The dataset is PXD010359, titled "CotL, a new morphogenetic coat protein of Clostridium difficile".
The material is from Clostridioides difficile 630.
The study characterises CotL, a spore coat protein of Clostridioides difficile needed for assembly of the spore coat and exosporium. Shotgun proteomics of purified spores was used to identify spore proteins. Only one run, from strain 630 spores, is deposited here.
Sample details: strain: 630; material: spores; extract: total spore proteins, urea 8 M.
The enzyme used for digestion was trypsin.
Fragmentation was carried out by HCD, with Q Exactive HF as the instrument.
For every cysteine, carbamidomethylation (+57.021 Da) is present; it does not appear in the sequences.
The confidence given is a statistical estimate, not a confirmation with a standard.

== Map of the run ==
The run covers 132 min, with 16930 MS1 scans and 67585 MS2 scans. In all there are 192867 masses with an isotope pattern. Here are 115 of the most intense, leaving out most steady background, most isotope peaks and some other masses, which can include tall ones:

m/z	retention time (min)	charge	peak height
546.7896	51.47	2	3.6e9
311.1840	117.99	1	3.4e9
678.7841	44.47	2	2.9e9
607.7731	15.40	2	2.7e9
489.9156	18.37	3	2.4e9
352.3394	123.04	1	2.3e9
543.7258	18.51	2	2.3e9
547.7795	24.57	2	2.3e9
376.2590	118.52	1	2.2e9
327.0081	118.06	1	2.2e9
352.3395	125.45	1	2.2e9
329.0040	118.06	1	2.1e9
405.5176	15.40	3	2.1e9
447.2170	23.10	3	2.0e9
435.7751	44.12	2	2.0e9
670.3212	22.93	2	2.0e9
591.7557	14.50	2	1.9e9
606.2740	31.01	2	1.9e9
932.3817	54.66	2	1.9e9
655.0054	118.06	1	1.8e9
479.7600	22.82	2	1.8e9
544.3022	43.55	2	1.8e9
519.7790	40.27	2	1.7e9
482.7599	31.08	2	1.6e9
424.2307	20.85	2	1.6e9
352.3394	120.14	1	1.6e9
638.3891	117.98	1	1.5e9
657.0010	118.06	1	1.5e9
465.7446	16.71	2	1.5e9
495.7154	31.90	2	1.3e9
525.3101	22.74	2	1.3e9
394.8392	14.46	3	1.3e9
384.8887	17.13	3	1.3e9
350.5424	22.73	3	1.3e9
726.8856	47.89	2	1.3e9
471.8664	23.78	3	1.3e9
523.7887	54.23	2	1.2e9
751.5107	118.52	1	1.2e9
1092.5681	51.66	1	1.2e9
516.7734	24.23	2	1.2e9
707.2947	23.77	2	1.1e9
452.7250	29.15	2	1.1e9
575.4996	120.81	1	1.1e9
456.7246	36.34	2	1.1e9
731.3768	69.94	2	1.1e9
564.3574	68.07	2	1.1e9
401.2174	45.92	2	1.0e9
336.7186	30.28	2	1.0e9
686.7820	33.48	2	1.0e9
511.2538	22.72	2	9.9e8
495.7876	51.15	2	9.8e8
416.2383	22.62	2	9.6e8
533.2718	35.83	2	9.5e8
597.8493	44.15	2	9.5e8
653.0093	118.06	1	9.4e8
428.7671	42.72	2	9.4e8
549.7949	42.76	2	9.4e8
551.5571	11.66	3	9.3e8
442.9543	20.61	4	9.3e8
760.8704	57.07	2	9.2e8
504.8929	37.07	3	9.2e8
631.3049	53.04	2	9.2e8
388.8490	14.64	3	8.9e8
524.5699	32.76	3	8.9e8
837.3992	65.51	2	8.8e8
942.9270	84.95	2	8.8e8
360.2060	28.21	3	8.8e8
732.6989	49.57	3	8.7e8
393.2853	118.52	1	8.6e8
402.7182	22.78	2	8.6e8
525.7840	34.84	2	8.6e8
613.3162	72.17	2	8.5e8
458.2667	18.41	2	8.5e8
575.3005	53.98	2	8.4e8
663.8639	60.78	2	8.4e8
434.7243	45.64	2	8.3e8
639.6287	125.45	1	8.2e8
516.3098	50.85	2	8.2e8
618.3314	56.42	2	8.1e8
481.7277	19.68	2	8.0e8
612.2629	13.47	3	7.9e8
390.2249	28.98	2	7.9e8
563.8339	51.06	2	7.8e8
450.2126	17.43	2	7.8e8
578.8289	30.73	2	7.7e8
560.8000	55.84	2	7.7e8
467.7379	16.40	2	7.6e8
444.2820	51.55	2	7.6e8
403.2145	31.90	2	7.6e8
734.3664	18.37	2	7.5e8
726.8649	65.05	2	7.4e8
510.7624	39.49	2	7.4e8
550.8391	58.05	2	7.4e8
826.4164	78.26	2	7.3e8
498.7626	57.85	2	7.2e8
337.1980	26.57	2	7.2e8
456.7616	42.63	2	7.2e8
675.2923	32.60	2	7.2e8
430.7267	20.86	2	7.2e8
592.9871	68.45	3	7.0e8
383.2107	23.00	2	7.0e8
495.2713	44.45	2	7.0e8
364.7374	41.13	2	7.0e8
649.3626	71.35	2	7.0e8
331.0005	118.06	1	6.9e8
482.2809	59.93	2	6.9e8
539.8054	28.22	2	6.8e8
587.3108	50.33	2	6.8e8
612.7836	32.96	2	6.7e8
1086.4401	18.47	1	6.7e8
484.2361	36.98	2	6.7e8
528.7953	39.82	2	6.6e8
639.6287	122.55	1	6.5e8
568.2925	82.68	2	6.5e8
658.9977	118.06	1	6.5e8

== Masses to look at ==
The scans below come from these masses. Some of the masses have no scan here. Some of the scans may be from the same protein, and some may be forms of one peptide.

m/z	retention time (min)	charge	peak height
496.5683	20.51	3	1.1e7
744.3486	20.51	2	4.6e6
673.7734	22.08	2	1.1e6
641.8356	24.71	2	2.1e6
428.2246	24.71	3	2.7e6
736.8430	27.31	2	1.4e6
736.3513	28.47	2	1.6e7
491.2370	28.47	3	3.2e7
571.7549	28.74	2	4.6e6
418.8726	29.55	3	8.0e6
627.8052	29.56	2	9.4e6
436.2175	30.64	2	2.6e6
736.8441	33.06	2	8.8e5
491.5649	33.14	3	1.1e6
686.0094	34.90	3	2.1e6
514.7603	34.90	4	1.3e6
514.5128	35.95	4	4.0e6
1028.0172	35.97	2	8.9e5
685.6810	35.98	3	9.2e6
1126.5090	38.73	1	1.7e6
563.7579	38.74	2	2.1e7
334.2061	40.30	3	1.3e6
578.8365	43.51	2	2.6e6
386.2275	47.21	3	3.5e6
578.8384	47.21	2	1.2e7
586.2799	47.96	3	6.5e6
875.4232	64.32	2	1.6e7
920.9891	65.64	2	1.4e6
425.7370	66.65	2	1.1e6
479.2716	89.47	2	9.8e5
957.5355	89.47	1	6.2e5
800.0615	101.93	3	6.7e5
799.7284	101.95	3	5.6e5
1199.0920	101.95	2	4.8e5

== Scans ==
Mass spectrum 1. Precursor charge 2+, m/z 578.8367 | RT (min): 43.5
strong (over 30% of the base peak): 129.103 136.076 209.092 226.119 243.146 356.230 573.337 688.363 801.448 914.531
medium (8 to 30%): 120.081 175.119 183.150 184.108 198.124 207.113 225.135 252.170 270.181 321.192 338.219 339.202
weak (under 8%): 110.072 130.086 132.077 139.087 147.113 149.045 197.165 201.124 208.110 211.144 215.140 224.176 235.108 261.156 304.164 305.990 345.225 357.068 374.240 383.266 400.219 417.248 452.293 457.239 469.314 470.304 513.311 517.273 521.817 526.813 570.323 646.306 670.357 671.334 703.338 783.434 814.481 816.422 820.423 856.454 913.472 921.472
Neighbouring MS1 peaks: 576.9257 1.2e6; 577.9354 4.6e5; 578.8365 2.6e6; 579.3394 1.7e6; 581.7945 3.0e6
First choice: NKLIDGVLER [almost certain, 99%]
Annotated peaks: {"175.119": "y(1)", "225.135": "b(2)-H2O", "226.119": "b(2)-NH3", "243.146": "b(2)", "270.181": "int GVL", "304.164": "y(2)", "338.219": "b(3)-H2O", "339.202": "b(3)-NH3", "356.230": "b(3)", "400.219": "y(3)-NH3", "417.248": "y(3)", "469.314": "b(4)", "521.817": "y(9)²⁺", "570.323": "p-NH3²⁺", "573.337": "y(5)", "670.357": "y(6)-H2O", "671.334": "y(6)-NH3", "688.363": "y(6)", "783.434": "y(7)-H2O", "801.448": "y(7)", "914.531": "y(8)"}

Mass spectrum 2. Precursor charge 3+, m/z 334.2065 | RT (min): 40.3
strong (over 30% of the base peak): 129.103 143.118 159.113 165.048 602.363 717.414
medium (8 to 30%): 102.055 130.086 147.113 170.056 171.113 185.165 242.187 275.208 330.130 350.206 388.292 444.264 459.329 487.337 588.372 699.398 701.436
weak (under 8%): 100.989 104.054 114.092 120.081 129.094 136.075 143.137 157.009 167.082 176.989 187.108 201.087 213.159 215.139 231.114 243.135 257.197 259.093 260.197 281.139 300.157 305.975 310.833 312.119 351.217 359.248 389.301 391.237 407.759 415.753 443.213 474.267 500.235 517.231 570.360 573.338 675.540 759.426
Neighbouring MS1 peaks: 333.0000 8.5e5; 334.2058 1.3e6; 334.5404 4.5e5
First choice: IGLEEALKK [almost certain, 99%]
Annotated peaks: {"102.055": "immonium E", "129.103": "y(1)-H2O", "130.086": "y(1)-NH3", "143.118": "a(2)", "147.113": "y(1)", "171.113": "b(2)", "201.087": "int EA", "215.139": "int LE-CO", "242.187": "int LK", "243.135": "int LE", "257.197": "y(2)-H2O", "259.093": "int EE", "275.208": "y(2)", "300.157": "int GLE", "312.119": "int EEA-H2O", "330.130": "int EEA", "350.206": "y(6)-H2O²⁺", "388.292": "y(3)", "415.753": "y(7)²⁺", "443.213": "int LEEA", "444.264": "y(8)²⁺", "459.329": "y(4)", "570.360": "y(5)-H2O", "588.372": "y(5)", "699.398": "y(6)-H2O", "717.414": "y(6)"}

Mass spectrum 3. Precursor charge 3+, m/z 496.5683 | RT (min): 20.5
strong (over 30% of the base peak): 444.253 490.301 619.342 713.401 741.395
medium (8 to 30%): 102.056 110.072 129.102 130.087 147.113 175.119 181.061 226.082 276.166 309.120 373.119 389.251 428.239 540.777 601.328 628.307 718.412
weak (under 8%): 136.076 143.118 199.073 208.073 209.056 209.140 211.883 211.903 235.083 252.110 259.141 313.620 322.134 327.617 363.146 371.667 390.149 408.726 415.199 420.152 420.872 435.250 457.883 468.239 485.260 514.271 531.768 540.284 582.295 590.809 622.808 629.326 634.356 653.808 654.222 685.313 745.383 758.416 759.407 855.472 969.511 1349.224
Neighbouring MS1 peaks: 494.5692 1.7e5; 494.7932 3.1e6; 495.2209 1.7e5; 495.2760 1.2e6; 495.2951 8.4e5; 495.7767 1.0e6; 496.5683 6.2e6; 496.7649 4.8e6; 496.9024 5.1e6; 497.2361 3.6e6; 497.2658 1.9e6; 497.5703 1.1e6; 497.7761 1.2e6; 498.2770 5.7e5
First choice: ENM(ox)QNHVETLTR [almost certain, 99%]
Annotated peaks: {"102.056": "a(1)", "110.072": "immonium H", "175.119": "y(1)", "226.082": "b(2)-H2O", "259.141": "y(2)-NH3", "276.166": "y(2)", "373.119": "b(3)-H2O", "389.251": "y(3)", "428.239": "y(7)²⁺", "485.260": "y(8)²⁺", "490.301": "y(4)", "540.284": "y(9)-H2O²⁺", "540.777": "y(9)-NH3²⁺", "590.809": "y(10)-CH4SO²⁺", "601.328": "y(5)-H2O", "619.342": "y(5)", "622.808": "y(10)²⁺", "718.412": "y(6)", "855.472": "y(7)", "969.511": "y(8)"}

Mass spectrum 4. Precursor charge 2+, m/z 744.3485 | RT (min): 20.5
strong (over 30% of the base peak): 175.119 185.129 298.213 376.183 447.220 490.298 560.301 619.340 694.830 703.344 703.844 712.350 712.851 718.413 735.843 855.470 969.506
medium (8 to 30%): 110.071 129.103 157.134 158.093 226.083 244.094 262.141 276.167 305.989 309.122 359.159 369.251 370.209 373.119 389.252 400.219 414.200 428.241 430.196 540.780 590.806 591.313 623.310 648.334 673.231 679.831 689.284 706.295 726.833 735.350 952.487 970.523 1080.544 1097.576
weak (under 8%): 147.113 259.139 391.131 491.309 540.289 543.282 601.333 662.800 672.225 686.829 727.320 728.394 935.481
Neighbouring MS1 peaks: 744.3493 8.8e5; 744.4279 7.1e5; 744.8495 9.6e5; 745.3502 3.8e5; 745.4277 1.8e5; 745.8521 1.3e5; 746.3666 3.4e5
Same neutral mass as scan 3, in a different charge state and at about the same time. Recurring here: scan 3's y(2), y(3), y(4), y(5), y(6), y(7), y(7)²⁺ and y(8).
First choice: ENM(ox)QNHVETLTR [almost certain, 99%]
Annotated peaks: {"110.071": "immonium H", "158.093": "y(1)-NH3", "175.119": "y(1)", "226.083": "b(2)-H2O", "244.094": "b(2)", "259.139": "y(2)-NH3", "276.167": "y(2)", "373.119": "b(3)-H2O", "389.252": "y(3)", "391.131": "b(3)", "428.241": "y(7)²⁺", "490.298": "y(4)", "540.289": "y(9)-H2O²⁺", "540.780": "y(9)-NH3²⁺", "601.333": "y(5)-H2O", "619.340": "y(5)", "679.831": "y(11)²⁺", "706.295": "b(6)-CH4SO", "712.350": "p-CH4SO²⁺", "712.851": "p-CH4SO²⁺+i", "718.413": "y(6)", "735.350": "p-H2O²⁺", "735.843": "p-NH3²⁺", "855.470": "y(7)", "952.487": "y(8)-NH3", "969.506": "y(8)", "1080.544": "y(9)-NH3", "1097.576": "y(9)"}

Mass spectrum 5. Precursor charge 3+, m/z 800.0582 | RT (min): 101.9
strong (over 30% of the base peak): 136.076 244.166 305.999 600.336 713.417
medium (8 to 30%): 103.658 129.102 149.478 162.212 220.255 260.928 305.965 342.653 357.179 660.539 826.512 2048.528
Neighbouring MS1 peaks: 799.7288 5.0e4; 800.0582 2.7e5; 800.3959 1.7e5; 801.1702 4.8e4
First choice: LTVGDFTTDDDIDYILENLPK as its M+1 isotope [about even, 60%]
Annotated peaks: {"129.102": "y(1)-H2O", "136.076": "immonium Y", "244.166": "y(2)", "357.179": "int LEN", "600.336": "y(5)", "713.417": "y(6)", "826.512": "y(7)"}

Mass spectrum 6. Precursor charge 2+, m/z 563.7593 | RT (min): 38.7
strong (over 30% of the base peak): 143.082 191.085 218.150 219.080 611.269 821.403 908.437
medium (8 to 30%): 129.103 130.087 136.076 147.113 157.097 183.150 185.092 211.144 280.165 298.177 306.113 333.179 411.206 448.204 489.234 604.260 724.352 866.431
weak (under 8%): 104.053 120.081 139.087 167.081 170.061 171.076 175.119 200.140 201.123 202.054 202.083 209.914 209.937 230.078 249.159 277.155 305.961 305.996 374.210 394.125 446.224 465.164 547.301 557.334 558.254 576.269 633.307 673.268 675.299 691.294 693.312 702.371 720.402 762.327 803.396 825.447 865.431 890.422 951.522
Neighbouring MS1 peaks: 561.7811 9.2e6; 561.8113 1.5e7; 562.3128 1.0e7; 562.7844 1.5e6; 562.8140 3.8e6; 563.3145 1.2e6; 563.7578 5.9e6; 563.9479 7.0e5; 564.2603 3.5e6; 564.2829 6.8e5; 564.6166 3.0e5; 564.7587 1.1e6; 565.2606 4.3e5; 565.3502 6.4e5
First choice: SMSPLYDDAK [almost certain, 99%]
Annotated peaks: {"104.053": "immonium M", "129.103": "y(1)-H2O", "130.087": "y(1)-NH3", "136.076": "immonium Y", "147.113": "y(1)", "157.097": "int SP-CO", "167.081": "int SP-H2O", "183.150": "int PL-CO", "185.092": "int SP", "191.085": "a(2)", "200.140": "y(2)-H2O", "201.123": "y(2)-NH3", "211.144": "int PL", "218.150": "y(2)", "219.080": "b(2)", "249.159": "int LY-CO", "277.155": "int LY", "280.165": "int SPL-H2O", "298.177": "int SPL", "306.113": "b(3)", "333.179": "y(3)", "374.210": "int PLY", "394.125": "int YDD", "411.206": "y(7)²⁺", "448.204": "y(4)", "465.164": "int YDDA", "489.234": "int PLYD", "604.260": "int PLYDD", "611.269": "y(5)", "675.299": "int PLYDDA", "724.352": "y(6)", "803.396": "y(7)-H2O", "821.403": "y(7)", "890.422": "y(8)-H2O", "908.437": "y(8)"}

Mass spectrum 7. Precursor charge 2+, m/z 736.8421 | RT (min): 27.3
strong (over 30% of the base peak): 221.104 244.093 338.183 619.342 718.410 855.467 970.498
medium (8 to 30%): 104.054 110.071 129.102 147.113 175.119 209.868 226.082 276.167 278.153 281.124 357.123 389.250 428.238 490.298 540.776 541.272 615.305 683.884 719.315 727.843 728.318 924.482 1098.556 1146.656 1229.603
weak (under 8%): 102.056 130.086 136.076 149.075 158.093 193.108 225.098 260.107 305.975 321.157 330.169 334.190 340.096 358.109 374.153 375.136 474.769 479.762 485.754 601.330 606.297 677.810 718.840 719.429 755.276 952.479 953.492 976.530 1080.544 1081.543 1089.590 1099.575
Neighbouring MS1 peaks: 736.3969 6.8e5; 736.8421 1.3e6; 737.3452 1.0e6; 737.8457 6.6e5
Against scan 4, the neutral mass is about 15.01 Da lighter. Recurring here: scan 4's y(1), y(2), y(3), y(4), y(5), y(6), y(7) and y(7)²⁺.
First choice: ENMQN(deam)HVETLTR [almost certain, 99%]
Annotated peaks: {"102.056": "a(1)", "104.054": "immonium M", "110.071": "immonium H", "158.093": "y(1)-NH3", "175.119": "y(1)", "226.082": "b(2)-H2O", "244.093": "b(2)", "260.107": "int MQ", "276.167": "y(2)", "330.169": "int VET", "357.123": "b(3)-H2O", "358.109": "b(3)-NH3", "375.136": "b(3)", "389.250": "y(3)", "428.238": "y(7)²⁺", "485.754": "y(8)²⁺", "490.298": "y(4)", "540.776": "y(9)-H2O²⁺", "541.272": "y(9)-NH3²⁺", "601.330": "y(5)-H2O", "606.297": "y(10)-H2O²⁺", "615.305": "y(10)²⁺", "619.342": "y(5)", "718.410": "y(6)", "727.843": "p-H2O²⁺", "755.276": "b(6)", "855.467": "y(7)", "952.479": "y(8)-H2O", "970.498": "y(8)", "1080.544": "y(9)-H2O", "1081.543": "y(9)-NH3", "1098.556": "y(9)", "1229.603": "y(10)"}

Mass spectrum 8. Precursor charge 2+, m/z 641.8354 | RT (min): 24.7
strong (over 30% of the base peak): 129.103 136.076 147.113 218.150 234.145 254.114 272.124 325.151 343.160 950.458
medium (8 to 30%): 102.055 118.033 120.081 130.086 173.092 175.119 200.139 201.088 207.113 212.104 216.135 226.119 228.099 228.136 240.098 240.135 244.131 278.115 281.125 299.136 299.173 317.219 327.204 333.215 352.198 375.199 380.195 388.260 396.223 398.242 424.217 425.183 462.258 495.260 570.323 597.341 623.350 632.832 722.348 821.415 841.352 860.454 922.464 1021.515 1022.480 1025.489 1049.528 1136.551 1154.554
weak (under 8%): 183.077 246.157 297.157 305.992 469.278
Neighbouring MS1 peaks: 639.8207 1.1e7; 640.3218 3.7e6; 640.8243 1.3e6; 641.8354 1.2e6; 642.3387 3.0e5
First choice: TRYETAVEVSK [almost certain, 99%]
Annotated peaks: {"102.055": "immonium E", "129.103": "y(1)-H2O", "130.086": "y(1)-NH3", "136.076": "immonium Y", "147.113": "y(1)", "216.135": "y(2)-H2O", "234.145": "y(2)", "333.215": "y(3)", "462.258": "y(4)", "632.832": "p-H2O²⁺", "722.348": "b(6)", "821.415": "b(7)", "922.464": "a(8)", "950.458": "b(8)", "1049.528": "b(9)", "1136.551": "b(10)"}

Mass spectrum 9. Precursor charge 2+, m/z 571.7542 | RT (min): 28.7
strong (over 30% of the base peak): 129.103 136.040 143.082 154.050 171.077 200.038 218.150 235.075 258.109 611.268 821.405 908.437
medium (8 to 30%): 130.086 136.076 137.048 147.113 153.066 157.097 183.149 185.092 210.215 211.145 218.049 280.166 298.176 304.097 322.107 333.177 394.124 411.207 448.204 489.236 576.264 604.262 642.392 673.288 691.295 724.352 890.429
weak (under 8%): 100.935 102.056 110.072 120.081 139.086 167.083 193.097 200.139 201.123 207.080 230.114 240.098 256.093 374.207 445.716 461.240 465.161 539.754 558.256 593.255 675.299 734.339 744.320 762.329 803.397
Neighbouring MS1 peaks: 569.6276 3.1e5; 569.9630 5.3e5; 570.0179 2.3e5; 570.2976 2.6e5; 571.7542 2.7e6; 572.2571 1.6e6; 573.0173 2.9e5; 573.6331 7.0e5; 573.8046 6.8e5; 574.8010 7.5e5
Against scan 6, the neutral mass is about 15.99 Da heavier. The peaks in common include that scan's y(2), y(3), y(4), y(5), y(6), y(7), y(7)²⁺ and y(8). Moved by the same mass: scan 6's b(2) to 235.075, b(3) to 322.107.
First choice: SM(ox)SPLYDDAK [almost certain, 99%]
Annotated peaks: {"129.103": "y(1)-H2O", "130.086": "y(1)-NH3", "136.076": "immonium Y", "147.113": "y(1)", "157.097": "int SP-CO", "167.083": "int SP-H2O", "171.077": "b(2)-CH4SO", "183.149": "int PL-CO", "185.092": "int SP", "200.139": "y(2)-H2O", "201.123": "y(2)-NH3", "207.080": "a(2)", "211.145": "int PL", "218.150": "y(2)", "235.075": "b(2)", "258.109": "b(3)-CH4SO", "280.166": "int SPL-H2O", "298.176": "int SPL", "304.097": "b(3)-H2O", "322.107": "b(3)", "333.177": "y(3)", "374.207": "int PLY", "394.124": "int YDD", "411.207": "y(7)²⁺", "445.716": "y(8)-H2O²⁺", "448.204": "y(4)", "461.240": "int SPLY", "465.161": "int YDDA", "489.236": "int PLYD", "539.754": "p-CH4SO²⁺", "593.255": "y(5)-H2O", "604.262": "int PLYDD", "611.268": "y(5)", "675.299": "int PLYDDA", "724.352": "y(6)", "803.397": "y(7)-H2O", "821.405": "y(7)", "890.429": "y(8)-H2O", "908.437": "y(8)"}

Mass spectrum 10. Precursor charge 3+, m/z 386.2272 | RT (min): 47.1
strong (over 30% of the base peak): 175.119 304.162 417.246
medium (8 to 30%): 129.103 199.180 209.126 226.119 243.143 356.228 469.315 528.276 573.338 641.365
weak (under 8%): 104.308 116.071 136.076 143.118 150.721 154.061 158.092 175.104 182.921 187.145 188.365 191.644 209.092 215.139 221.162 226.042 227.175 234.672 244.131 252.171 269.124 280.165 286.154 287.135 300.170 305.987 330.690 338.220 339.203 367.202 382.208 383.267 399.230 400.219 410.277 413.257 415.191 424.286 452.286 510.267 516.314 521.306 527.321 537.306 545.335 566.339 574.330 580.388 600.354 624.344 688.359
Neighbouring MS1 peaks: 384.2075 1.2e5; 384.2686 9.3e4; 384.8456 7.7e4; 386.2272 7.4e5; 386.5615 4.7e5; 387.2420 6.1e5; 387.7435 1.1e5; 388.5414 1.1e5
The same neutral mass as scan 1, in a different charge state, but 4 min later. Shared peaks include scan 1's b(2), b(3), b(4), y(1), y(2), y(3), y(5) and y(6).
First choice: NKLIDGVLER [almost certain, 98%]
Annotated peaks: {"158.092": "y(1)-NH3", "175.119": "y(1)", "199.180": "int LI-CO", "209.126": "y(3)²⁺", "226.119": "b(2)-NH3", "227.175": "int LI", "243.143": "b(2)", "286.154": "y(2)-H2O", "287.135": "y(2)-NH3", "304.162": "y(2)", "338.220": "b(3)-H2O", "339.203": "b(3)-NH3", "356.228": "b(3)", "399.230": "y(3)-H2O", "400.219": "y(3)-NH3", "417.246": "y(3)", "452.286": "b(4)-NH3", "469.315": "b(4)", "516.314": "y(4)", "566.339": "b(5)-H2O", "573.338": "y(5)", "624.344": "b(6)-NH3", "641.365": "b(6)", "688.359": "y(6)"}

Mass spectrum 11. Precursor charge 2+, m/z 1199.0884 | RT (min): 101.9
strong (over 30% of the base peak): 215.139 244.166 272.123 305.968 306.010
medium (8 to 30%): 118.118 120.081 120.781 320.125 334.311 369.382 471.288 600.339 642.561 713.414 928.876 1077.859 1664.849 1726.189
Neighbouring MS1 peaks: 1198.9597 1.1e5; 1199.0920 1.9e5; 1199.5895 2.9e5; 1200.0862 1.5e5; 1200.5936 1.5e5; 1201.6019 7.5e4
First choice: LTVGDFTTDDDIDYILENLPK [highly likely, 90%]
Annotated peaks: {"120.081": "immonium F", "215.139": "b(2)", "244.166": "y(2)", "272.123": "int VGD", "320.125": "int GDF", "471.288": "y(4)", "600.339": "y(5)", "713.414": "y(6)"}

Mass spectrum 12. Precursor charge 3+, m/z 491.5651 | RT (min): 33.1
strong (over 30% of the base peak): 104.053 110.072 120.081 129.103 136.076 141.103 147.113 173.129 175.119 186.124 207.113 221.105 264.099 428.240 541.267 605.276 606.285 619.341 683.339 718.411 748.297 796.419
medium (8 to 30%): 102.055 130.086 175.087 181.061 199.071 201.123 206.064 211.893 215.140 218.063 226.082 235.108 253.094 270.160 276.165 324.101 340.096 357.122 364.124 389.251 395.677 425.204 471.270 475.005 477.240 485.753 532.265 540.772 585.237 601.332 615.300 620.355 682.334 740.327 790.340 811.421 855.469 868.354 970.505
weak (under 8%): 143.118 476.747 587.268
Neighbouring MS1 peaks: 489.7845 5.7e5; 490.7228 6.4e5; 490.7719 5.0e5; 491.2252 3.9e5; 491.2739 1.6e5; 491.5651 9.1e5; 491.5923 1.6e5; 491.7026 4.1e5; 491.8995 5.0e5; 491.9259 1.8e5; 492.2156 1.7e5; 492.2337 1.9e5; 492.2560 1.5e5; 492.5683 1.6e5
Same neutral mass as scan 7, at another charge, but 6 min later. The peaks in common include that scan's y(3), y(5), y(6), y(7), y(7)²⁺, y(8), y(8)²⁺ and y(10)²⁺.
First choice: ENMQN(deam)HVETLTR [almost certain, 98%]
Annotated peaks: {"102.055": "a(1)", "104.053": "immonium M", "110.072": "immonium H", "175.119": "y(1)", "186.124": "y(3)-H2O²⁺", "226.082": "b(2)-H2O", "276.165": "y(2)", "357.122": "b(3)-H2O", "389.251": "y(3)", "428.240": "y(7)²⁺", "476.747": "y(8)-H2O²⁺", "477.240": "y(8)-NH3²⁺", "485.753": "y(8)²⁺", "540.772": "y(9)-H2O²⁺", "541.267": "y(9)-NH3²⁺", "601.332": "y(5)-H2O", "615.300": "y(10)²⁺", "619.341": "y(5)", "718.411": "y(6)", "855.469": "y(7)", "970.505": "y(8)"}

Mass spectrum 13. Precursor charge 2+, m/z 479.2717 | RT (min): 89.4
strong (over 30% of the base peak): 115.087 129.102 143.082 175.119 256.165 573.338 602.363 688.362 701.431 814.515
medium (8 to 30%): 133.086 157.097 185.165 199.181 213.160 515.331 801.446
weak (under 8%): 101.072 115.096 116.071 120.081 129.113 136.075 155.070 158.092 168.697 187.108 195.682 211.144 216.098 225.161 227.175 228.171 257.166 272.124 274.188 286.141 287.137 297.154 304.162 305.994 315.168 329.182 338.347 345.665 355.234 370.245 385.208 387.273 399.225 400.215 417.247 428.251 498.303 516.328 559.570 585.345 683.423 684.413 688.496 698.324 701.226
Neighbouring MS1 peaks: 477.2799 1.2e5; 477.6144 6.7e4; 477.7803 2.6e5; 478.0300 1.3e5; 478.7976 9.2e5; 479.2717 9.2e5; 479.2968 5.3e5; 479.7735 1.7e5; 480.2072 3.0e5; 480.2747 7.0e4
Compared with scan 1, this peptide measures about 199.13 Da lighter. Recurring here: scan 1's y(1), y(2), y(3), y(5), y(6) and y(7). Shifted by that mass: that scan's b(3) to 157.097 (b(1) here).
First choice: (carb)-LIDGVLER [highly likely, 90%]
Annotated peaks: {"129.102": "a(1)", "129.113": "immonium R", "157.097": "b(1)", "158.092": "y(1)-NH3", "175.119": "y(1)", "272.124": "int DGV", "286.141": "int IDG", "287.137": "y(2)-NH3", "304.162": "y(2)", "385.208": "b(3)", "399.225": "int GVLE", "417.247": "y(3)", "498.303": "y(4)-H2O", "573.338": "y(5)", "688.362": "y(6)", "801.446": "y(7)"}

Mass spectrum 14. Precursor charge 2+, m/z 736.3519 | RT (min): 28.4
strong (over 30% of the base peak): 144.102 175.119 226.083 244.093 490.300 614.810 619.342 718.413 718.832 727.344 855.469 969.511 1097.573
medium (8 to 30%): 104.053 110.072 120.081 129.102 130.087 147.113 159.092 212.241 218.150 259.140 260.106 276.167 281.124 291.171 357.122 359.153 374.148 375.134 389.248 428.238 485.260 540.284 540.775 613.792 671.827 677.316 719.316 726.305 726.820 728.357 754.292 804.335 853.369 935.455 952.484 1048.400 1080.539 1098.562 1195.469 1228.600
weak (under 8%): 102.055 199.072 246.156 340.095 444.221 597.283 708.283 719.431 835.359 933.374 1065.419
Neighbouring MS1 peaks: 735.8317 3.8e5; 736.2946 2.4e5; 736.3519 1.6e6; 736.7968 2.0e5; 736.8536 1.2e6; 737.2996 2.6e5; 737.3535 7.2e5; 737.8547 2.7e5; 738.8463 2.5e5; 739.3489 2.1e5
Against scan 7, this peptide measures about 0.98 Da lighter. Shared peaks include scan 7's y(1), y(2), y(3), y(4), y(5), y(6), y(7) and y(7)²⁺. Shifted by that mass, divided by the ion's charge: that scan's b(6) to 754.292, y(8) to 969.511, y(8)²⁺ to 485.260, y(9) to 1097.573, y(10) to 1228.600.
First choice: ENMQNHVETLTR [almost certain, 99%]
Annotated peaks: {"102.055": "a(1)", "104.053": "immonium M", "110.072": "immonium H", "175.119": "y(1)", "226.083": "b(2)-H2O", "244.093": "b(2)", "259.140": "y(2)-NH3", "260.106": "int MQ", "276.167": "y(2)", "357.122": "b(3)-H2O", "374.148": "int NMQ", "375.134": "b(3)", "389.248": "y(3)", "428.238": "y(7)²⁺", "485.260": "y(8)²⁺", "490.300": "y(4)", "540.284": "y(9)-H2O²⁺", "540.775": "y(9)-NH3²⁺", "614.810": "y(10)²⁺", "619.342": "y(5)", "671.827": "y(11)²⁺", "718.413": "y(6)", "726.305": "a(6)", "727.344": "p-H2O²⁺", "754.292": "b(6)", "835.359": "b(7)-H2O", "853.369": "b(7)", "855.469": "y(7)", "952.484": "y(8)-NH3", "969.511": "y(8)", "1080.539": "y(9)-NH3", "1097.573": "y(9)", "1228.600": "y(10)"}

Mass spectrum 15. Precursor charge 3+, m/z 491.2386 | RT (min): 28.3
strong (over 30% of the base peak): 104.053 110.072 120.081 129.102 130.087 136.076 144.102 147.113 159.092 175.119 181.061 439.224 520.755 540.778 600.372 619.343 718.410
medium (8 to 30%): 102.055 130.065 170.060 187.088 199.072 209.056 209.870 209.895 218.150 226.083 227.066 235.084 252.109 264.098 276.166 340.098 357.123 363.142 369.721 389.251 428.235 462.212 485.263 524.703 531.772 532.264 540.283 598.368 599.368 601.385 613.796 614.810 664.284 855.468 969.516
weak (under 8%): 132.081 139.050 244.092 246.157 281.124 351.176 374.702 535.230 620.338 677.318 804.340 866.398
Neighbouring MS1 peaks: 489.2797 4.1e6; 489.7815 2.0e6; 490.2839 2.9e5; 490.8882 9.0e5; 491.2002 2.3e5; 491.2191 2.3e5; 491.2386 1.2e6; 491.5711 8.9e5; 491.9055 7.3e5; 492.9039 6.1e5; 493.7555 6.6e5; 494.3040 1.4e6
Same neutral mass as scan 14, at another charge and at about the same time. The peaks in common include that scan's y(3), y(5), y(6), y(7), y(7)²⁺, y(8), y(8)²⁺ and y(10)²⁺.
First choice: ENMQNHVETLTR [almost certain, 99%]
Annotated peaks: {"102.055": "a(1)", "104.053": "immonium M", "110.072": "immonium H", "175.119": "y(1)", "226.083": "b(2)-H2O", "227.066": "b(2)-NH3", "244.092": "b(2)", "276.166": "y(2)", "351.176": "int NHV", "357.123": "b(3)-H2O", "389.251": "y(3)", "428.235": "y(7)²⁺", "485.263": "y(8)²⁺", "540.283": "y(9)-H2O²⁺", "540.778": "y(9)-NH3²⁺", "614.810": "y(10)²⁺", "619.343": "y(5)", "718.410": "y(6)", "855.468": "y(7)", "969.516": "y(8)"}

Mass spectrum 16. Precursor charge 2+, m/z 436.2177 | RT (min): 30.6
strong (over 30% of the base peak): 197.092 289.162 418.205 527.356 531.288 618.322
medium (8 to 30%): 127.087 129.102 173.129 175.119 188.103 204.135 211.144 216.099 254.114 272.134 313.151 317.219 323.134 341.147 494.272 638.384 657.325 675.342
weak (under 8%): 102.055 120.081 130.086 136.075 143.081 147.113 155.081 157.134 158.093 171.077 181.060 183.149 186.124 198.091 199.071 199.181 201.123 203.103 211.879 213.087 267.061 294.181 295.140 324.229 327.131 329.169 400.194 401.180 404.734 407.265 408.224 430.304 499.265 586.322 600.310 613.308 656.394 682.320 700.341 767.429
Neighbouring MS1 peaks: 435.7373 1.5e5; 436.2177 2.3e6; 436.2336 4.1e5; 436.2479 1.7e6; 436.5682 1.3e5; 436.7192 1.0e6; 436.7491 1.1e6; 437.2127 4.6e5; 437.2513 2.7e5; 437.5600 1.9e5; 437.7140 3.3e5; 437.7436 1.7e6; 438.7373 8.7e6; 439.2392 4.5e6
First choice: VN(-nh3)GSLENR [more likely than not, 75%]
Annotated peaks: {"102.055": "immonium E", "158.093": "y(1)-NH3", "173.129": "int SL-CO", "175.119": "y(1)", "197.092": "b(2)", "201.123": "int SL", "254.114": "b(3)", "272.134": "y(2)-NH3", "289.162": "y(2)", "313.151": "a(4)", "323.134": "b(4)-H2O", "329.169": "y(6)-H2O²⁺", "341.147": "b(4)", "400.194": "y(3)-H2O", "401.180": "y(3)-NH3", "418.205": "y(3)", "531.288": "y(4)", "600.310": "y(5)-H2O", "618.322": "y(5)", "675.342": "y(6)"}

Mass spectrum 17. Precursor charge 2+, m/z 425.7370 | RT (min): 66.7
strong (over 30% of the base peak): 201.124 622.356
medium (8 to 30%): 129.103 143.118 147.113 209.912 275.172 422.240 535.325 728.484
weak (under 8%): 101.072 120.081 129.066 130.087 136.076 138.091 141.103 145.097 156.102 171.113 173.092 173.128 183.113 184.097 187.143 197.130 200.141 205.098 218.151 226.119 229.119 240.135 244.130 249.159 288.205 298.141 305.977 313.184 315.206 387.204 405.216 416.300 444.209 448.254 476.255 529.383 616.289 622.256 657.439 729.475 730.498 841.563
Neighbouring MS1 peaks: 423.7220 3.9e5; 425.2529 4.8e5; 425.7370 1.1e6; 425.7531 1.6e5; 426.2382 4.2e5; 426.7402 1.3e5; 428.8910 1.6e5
First choice: DLSLFGAK [almost certain, 98%]
Annotated peaks: {"101.072": "int GA-CO", "120.081": "immonium F", "129.066": "int GA", "129.103": "y(1)-H2O", "130.087": "y(1)-NH3", "147.113": "y(1)", "200.141": "y(2)-H2O", "201.124": "a(2)", "205.098": "int FG", "218.151": "y(2)", "229.119": "b(2)", "275.172": "y(3)", "298.141": "b(3)-H2O", "405.216": "y(4)-NH3", "422.240": "y(4)", "535.325": "y(5)", "622.356": "y(6)"}

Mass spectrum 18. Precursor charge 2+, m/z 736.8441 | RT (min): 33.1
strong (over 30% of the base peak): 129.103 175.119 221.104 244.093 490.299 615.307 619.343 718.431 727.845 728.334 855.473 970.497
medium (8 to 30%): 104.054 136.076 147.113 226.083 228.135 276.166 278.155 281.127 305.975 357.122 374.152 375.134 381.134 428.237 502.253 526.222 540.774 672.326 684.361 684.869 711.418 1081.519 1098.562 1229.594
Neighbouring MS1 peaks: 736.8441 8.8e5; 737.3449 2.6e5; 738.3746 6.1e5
Same neutral mass as scan 12, in a different charge state and at about the same time. Shared peaks include that scan's y(1), y(2), y(5), y(7), y(7)²⁺, y(8) and y(10)²⁺.
First choice: ENMQN(deam)HVETLTR [almost certain, 99%]
Annotated peaks: {"104.054": "immonium M", "175.119": "y(1)", "226.083": "b(2)-H2O", "244.093": "b(2)", "276.166": "y(2)", "357.122": "b(3)-H2O", "374.152": "int NMQ", "375.134": "b(3)", "428.237": "y(7)²⁺", "490.299": "y(4)", "540.774": "y(9)-H2O²⁺", "615.307": "y(10)²⁺", "619.343": "y(5)", "672.326": "y(11)²⁺", "727.845": "p-H2O²⁺", "728.334": "p-NH3²⁺", "855.473": "y(7)", "970.497": "y(8)", "1081.519": "y(9)-NH3", "1098.562": "y(9)", "1229.594": "y(10)"}

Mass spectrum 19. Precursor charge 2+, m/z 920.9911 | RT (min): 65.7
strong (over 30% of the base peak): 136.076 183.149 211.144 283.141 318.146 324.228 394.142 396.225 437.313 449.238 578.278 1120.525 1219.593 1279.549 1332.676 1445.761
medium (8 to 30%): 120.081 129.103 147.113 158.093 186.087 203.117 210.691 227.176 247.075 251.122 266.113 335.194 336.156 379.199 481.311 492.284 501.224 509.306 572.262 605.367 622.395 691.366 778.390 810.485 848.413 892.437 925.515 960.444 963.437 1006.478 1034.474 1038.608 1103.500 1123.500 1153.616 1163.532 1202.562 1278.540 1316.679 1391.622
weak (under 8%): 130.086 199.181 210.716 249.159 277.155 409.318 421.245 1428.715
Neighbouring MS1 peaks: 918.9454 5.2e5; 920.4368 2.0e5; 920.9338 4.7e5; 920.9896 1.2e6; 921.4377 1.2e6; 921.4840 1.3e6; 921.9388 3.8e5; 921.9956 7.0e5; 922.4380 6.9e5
First choice: NAPILLVNNNSIENSTK [almost certain, 99%]
Annotated peaks: {"129.103": "y(1)-H2O", "130.086": "y(1)-NH3", "147.113": "y(1)", "158.093": "a(2)", "183.149": "int PI-CO", "186.087": "b(2)", "199.181": "int IL-CO", "211.144": "int PI", "227.176": "int IL", "266.113": "b(3)-NH3", "283.141": "b(3)", "324.228": "int PIL", "335.194": "y(3)", "379.199": "b(4)-NH3", "396.225": "b(4)", "437.313": "int PILL", "449.238": "y(4)", "481.311": "a(5)", "492.284": "b(5)-NH3", "509.306": "b(5)", "578.278": "y(5)", "605.367": "b(6)-NH3", "622.395": "b(6)", "691.366": "y(6)", "778.390": "y(7)", "892.437": "y(8)", "1006.478": "y(9)", "1103.500": "y(10)-NH3", "1120.525": "y(10)", "1202.562": "y(11)-NH3", "1219.593": "y(11)", "1332.676": "y(12)", "1445.761": "y(13)"}

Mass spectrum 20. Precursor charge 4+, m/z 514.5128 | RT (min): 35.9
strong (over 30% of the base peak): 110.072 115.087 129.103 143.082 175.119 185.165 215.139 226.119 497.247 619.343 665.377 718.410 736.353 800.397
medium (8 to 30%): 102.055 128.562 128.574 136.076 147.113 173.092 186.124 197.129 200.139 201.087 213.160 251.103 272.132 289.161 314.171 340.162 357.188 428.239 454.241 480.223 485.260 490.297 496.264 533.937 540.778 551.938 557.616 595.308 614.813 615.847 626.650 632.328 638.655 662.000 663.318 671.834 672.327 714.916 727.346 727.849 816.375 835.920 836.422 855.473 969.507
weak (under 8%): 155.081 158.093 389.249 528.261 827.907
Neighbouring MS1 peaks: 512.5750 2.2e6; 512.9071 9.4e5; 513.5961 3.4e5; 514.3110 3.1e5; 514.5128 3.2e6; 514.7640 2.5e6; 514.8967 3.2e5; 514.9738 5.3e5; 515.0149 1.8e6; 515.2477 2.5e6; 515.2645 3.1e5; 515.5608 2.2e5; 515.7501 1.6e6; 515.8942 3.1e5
Against scan 15, the neutral mass is about 583.33 Da heavier. Recurring here: scan 15's y(3), y(5), y(6), y(7), y(7)²⁺, y(8), y(8)²⁺ and y(10)²⁺.
First choice: AAELAKENMQNHVETLTR [almost certain, 99%]
Annotated peaks: {"102.055": "immonium E", "110.072": "immonium H", "115.087": "a(2)", "143.082": "b(2)", "158.093": "y(1)-NH3", "173.092": "int AE-CO", "175.119": "y(1)", "186.124": "y(3)-H2O²⁺", "197.129": "int TL-H2O", "200.139": "int AK", "201.087": "int AE", "215.139": "int TL", "314.171": "int AEL", "389.249": "y(3)", "428.239": "y(7)²⁺", "480.223": "int NHVE", "485.260": "y(8)²⁺", "490.297": "y(4)", "533.937": "y(13)³⁺", "540.778": "y(9)-NH3²⁺", "557.616": "y(14)³⁺", "595.308": "y(15)³⁺", "614.813": "y(10)²⁺", "619.343": "y(5)", "662.000": "y(17)³⁺", "663.318": "y(11)-NH3²⁺", "671.834": "y(11)²⁺", "718.410": "y(6)", "727.346": "y(12)-H2O²⁺", "727.849": "y(12)-NH3²⁺", "736.353": "y(12)²⁺", "800.397": "y(13)²⁺", "835.920": "y(14)²⁺", "836.422": "y(14)²⁺+i", "855.473": "y(7)", "969.507": "y(8)"}

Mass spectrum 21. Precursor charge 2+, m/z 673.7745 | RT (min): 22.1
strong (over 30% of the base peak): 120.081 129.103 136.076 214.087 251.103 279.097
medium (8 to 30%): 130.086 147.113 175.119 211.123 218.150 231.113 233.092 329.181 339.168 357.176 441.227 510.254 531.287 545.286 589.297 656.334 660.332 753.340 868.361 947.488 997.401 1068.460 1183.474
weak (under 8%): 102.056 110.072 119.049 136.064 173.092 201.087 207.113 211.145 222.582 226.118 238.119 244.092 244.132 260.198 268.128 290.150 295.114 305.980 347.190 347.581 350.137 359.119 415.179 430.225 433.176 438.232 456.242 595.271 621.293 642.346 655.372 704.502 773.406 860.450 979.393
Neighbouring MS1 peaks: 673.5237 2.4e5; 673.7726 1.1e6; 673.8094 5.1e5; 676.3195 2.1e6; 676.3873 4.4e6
First choice: YDAEDNEYEAK [almost certain, 99%]
Annotated peaks: {"102.056": "immonium E", "129.103": "y(1)-H2O", "130.086": "y(1)-NH3", "136.076": "immonium Y", "147.113": "y(1)", "173.092": "int AE-CO", "201.087": "int AE", "218.150": "y(2)", "244.092": "int NE", "251.103": "a(2)", "279.097": "b(2)", "329.181": "y(3)-H2O", "347.190": "y(3)", "350.137": "b(3)", "359.119": "int EDN", "510.254": "y(4)", "621.293": "y(5)-H2O", "753.340": "y(6)", "868.361": "y(7)", "979.393": "y(8)-H2O", "997.401": "y(8)", "1183.474": "y(10)"}

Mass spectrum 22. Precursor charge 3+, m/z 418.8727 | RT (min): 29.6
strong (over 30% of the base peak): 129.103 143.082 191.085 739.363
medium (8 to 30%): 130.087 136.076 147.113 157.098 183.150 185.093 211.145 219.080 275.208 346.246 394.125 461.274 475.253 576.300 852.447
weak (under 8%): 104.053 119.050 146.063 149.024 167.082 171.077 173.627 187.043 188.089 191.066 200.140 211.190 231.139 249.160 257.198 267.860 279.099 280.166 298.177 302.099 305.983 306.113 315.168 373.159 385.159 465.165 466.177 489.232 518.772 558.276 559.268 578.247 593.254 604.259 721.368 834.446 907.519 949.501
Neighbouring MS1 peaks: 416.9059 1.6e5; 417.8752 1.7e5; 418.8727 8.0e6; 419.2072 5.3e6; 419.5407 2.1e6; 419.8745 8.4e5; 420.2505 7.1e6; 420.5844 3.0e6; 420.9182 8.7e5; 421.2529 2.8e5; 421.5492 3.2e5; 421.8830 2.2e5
Compared with scan 6, the neutral mass is about 128.09 Da heavier. Shared peaks include that scan's b(2), b(3) and y(1). Shifted by that mass: scan 6's y(2) to 346.246 (y(3) here), y(3) to 461.274 (y(4) here), y(4) to 576.300 (y(5) here), y(5) to 739.363 (y(6) here), y(6) to 852.447 (y(7) here).
First choice: SMSPLYDDAKK [almost certain, 99%]
Annotated peaks: {"104.053": "immonium M", "129.103": "y(1)-H2O", "130.087": "y(1)-NH3", "136.076": "immonium Y", "147.113": "y(1)", "157.098": "int SP-CO", "167.082": "int SP-H2O", "173.627": "y(3)²⁺", "183.150": "int PL-CO", "185.093": "int SP", "191.085": "a(2)", "200.140": "int AK", "211.145": "int PL", "219.080": "b(2)", "231.139": "y(4)²⁺", "257.198": "y(2)-H2O", "275.208": "y(2)", "279.099": "int YD", "280.166": "int SPL-H2O", "298.177": "int SPL", "302.099": "int DDA", "306.113": "b(3)", "315.168": "int DAK", "346.246": "y(3)", "385.159": "b(4)-H2O", "394.125": "int YDD", "461.274": "y(4)", "465.165": "int YDDA", "475.253": "y(8)²⁺", "489.232": "int PLYD", "518.772": "y(9)²⁺", "559.268": "y(5)-NH3", "576.300": "y(5)", "604.259": "int PLYDD", "739.363": "y(6)", "834.446": "y(7)-H2O", "852.447": "y(7)", "949.501": "y(8)"}

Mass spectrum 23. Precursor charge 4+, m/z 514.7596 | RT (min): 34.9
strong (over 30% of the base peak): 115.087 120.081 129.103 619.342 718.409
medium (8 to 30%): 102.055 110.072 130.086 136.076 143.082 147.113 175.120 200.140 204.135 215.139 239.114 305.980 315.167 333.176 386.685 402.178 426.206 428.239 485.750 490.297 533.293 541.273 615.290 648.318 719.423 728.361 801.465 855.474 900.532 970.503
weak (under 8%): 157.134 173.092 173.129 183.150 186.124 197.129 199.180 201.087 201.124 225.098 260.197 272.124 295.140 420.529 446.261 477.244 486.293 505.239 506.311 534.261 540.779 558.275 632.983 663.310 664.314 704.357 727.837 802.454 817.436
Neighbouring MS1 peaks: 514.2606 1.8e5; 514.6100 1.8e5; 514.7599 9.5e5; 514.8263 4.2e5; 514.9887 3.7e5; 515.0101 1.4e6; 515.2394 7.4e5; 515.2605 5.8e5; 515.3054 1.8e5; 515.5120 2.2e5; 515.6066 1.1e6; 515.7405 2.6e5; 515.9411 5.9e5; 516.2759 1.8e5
Against scan 20, this peptide measures about 0.99 Da heavier. Shared peaks include scan 20's b(2), y(1), y(4), y(5), y(6), y(7) and y(7)²⁺. Shifted by that mass, divided by the ion's charge: scan 20's y(8) to 970.503, y(8)²⁺ to 485.750, y(13)³⁺ to 534.261.
First choice: AAELAKENMQN(deam)HVETLTR [highly likely, 95%]
Annotated peaks: {"102.055": "immonium E", "110.072": "immonium H", "115.087": "a(2)", "143.082": "b(2)", "175.120": "y(1)", "186.124": "y(3)-H2O²⁺", "272.124": "b(3)", "428.239": "y(7)²⁺", "477.244": "y(8)-NH3²⁺", "485.750": "y(8)²⁺", "490.297": "y(4)", "534.261": "y(13)³⁺", "540.779": "y(9)-H2O²⁺", "541.273": "y(9)-NH3²⁺", "615.290": "y(10)²⁺", "619.342": "y(5)", "663.310": "y(11)-H2O²⁺", "718.409": "y(6)", "727.837": "y(12)-H2O²⁺", "855.474": "y(7)", "970.503": "y(8)"}

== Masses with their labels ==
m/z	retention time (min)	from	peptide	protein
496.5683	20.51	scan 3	ENM(ox)QNHVETLTR	iscS2
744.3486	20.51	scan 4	ENM(ox)QNHVETLTR	iscS2
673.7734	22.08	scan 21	YDAEDNEYEAK	cwp21
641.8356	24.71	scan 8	TRYETAVEVSK	cwp21
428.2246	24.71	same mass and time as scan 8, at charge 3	TRYETAVEVSK	cwp21
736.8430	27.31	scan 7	ENMQN(deam)HVETLTR	iscS2
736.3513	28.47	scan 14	ENMQNHVETLTR	iscS2
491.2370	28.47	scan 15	ENMQNHVETLTR	iscS2
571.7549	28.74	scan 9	SM(ox)SPLYDDAK	iscS2
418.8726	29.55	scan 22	SMSPLYDDAKK	iscS2
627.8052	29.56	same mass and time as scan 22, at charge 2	SMSPLYDDAKK	iscS2
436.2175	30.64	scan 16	VN(-nh3)GSLENR (uncertain)	iscS2, if the peptide is right
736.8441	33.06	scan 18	ENMQN(deam)HVETLTR	iscS2
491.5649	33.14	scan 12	ENMQN(deam)HVETLTR	iscS2
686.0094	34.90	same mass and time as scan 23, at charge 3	AAELAKENMQN(deam)HVETLTR	iscS2
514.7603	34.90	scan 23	AAELAKENMQN(deam)HVETLTR	iscS2
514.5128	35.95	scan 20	AAELAKENMQNHVETLTR	iscS2
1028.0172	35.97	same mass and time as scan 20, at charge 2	AAELAKENMQNHVETLTR	iscS2
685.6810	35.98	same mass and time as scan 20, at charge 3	AAELAKENMQNHVETLTR	iscS2
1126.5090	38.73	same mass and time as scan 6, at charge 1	SMSPLYDDAK	iscS2
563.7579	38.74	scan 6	SMSPLYDDAK	iscS2
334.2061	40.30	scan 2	IGLEEALKK	luxS
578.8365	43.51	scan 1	NKLIDGVLER	iscS2
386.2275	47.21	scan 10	NKLIDGVLER	iscS2
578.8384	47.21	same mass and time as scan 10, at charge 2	NKLIDGVLER	iscS2
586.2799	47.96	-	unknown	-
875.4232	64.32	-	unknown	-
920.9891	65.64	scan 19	NAPILLVNNNSIENSTK	cwp21
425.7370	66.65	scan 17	DLSLFGAK	luxS
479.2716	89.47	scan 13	(carb)-LIDGVLER	iscS2
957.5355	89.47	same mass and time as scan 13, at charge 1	(carb)-LIDGVLER	iscS2
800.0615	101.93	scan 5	LTVGDFTTDDDIDYILENLPK as its M+1 isotope (uncertain)	iscS2, if the peptide is right
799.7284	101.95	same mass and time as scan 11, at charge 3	LTVGDFTTDDDIDYILENLPK	iscS2
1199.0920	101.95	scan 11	LTVGDFTTDDDIDYILENLPK	iscS2

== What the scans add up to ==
- Scans 1, 3, 4, 6, 7, 9, 10, 11, 12, 13, 14, 15, 18, 20, 22 and 23: 7 peptides of Cysteine desulfurase IscS (iscS2, Q18BE4). These scans cover residues 252-269, 272-281, 355-375 and 382-392 of its 397 residues. Scans 5 and 16 may belong here too.
- Scans 2 and 17: 2 peptides of S-ribosylhomocysteine lyase (luxS, Q181K1). These scans cover residues 98-106 and 126-133 of its 151 residues.
- Scans 8, 19 and 21: 3 peptides of Cell surface peptidase, M4 family-cwp20 (cwp21, Q181V6). These scans cover residues 37-47, 78-94 and 432-442 of its 550 residues.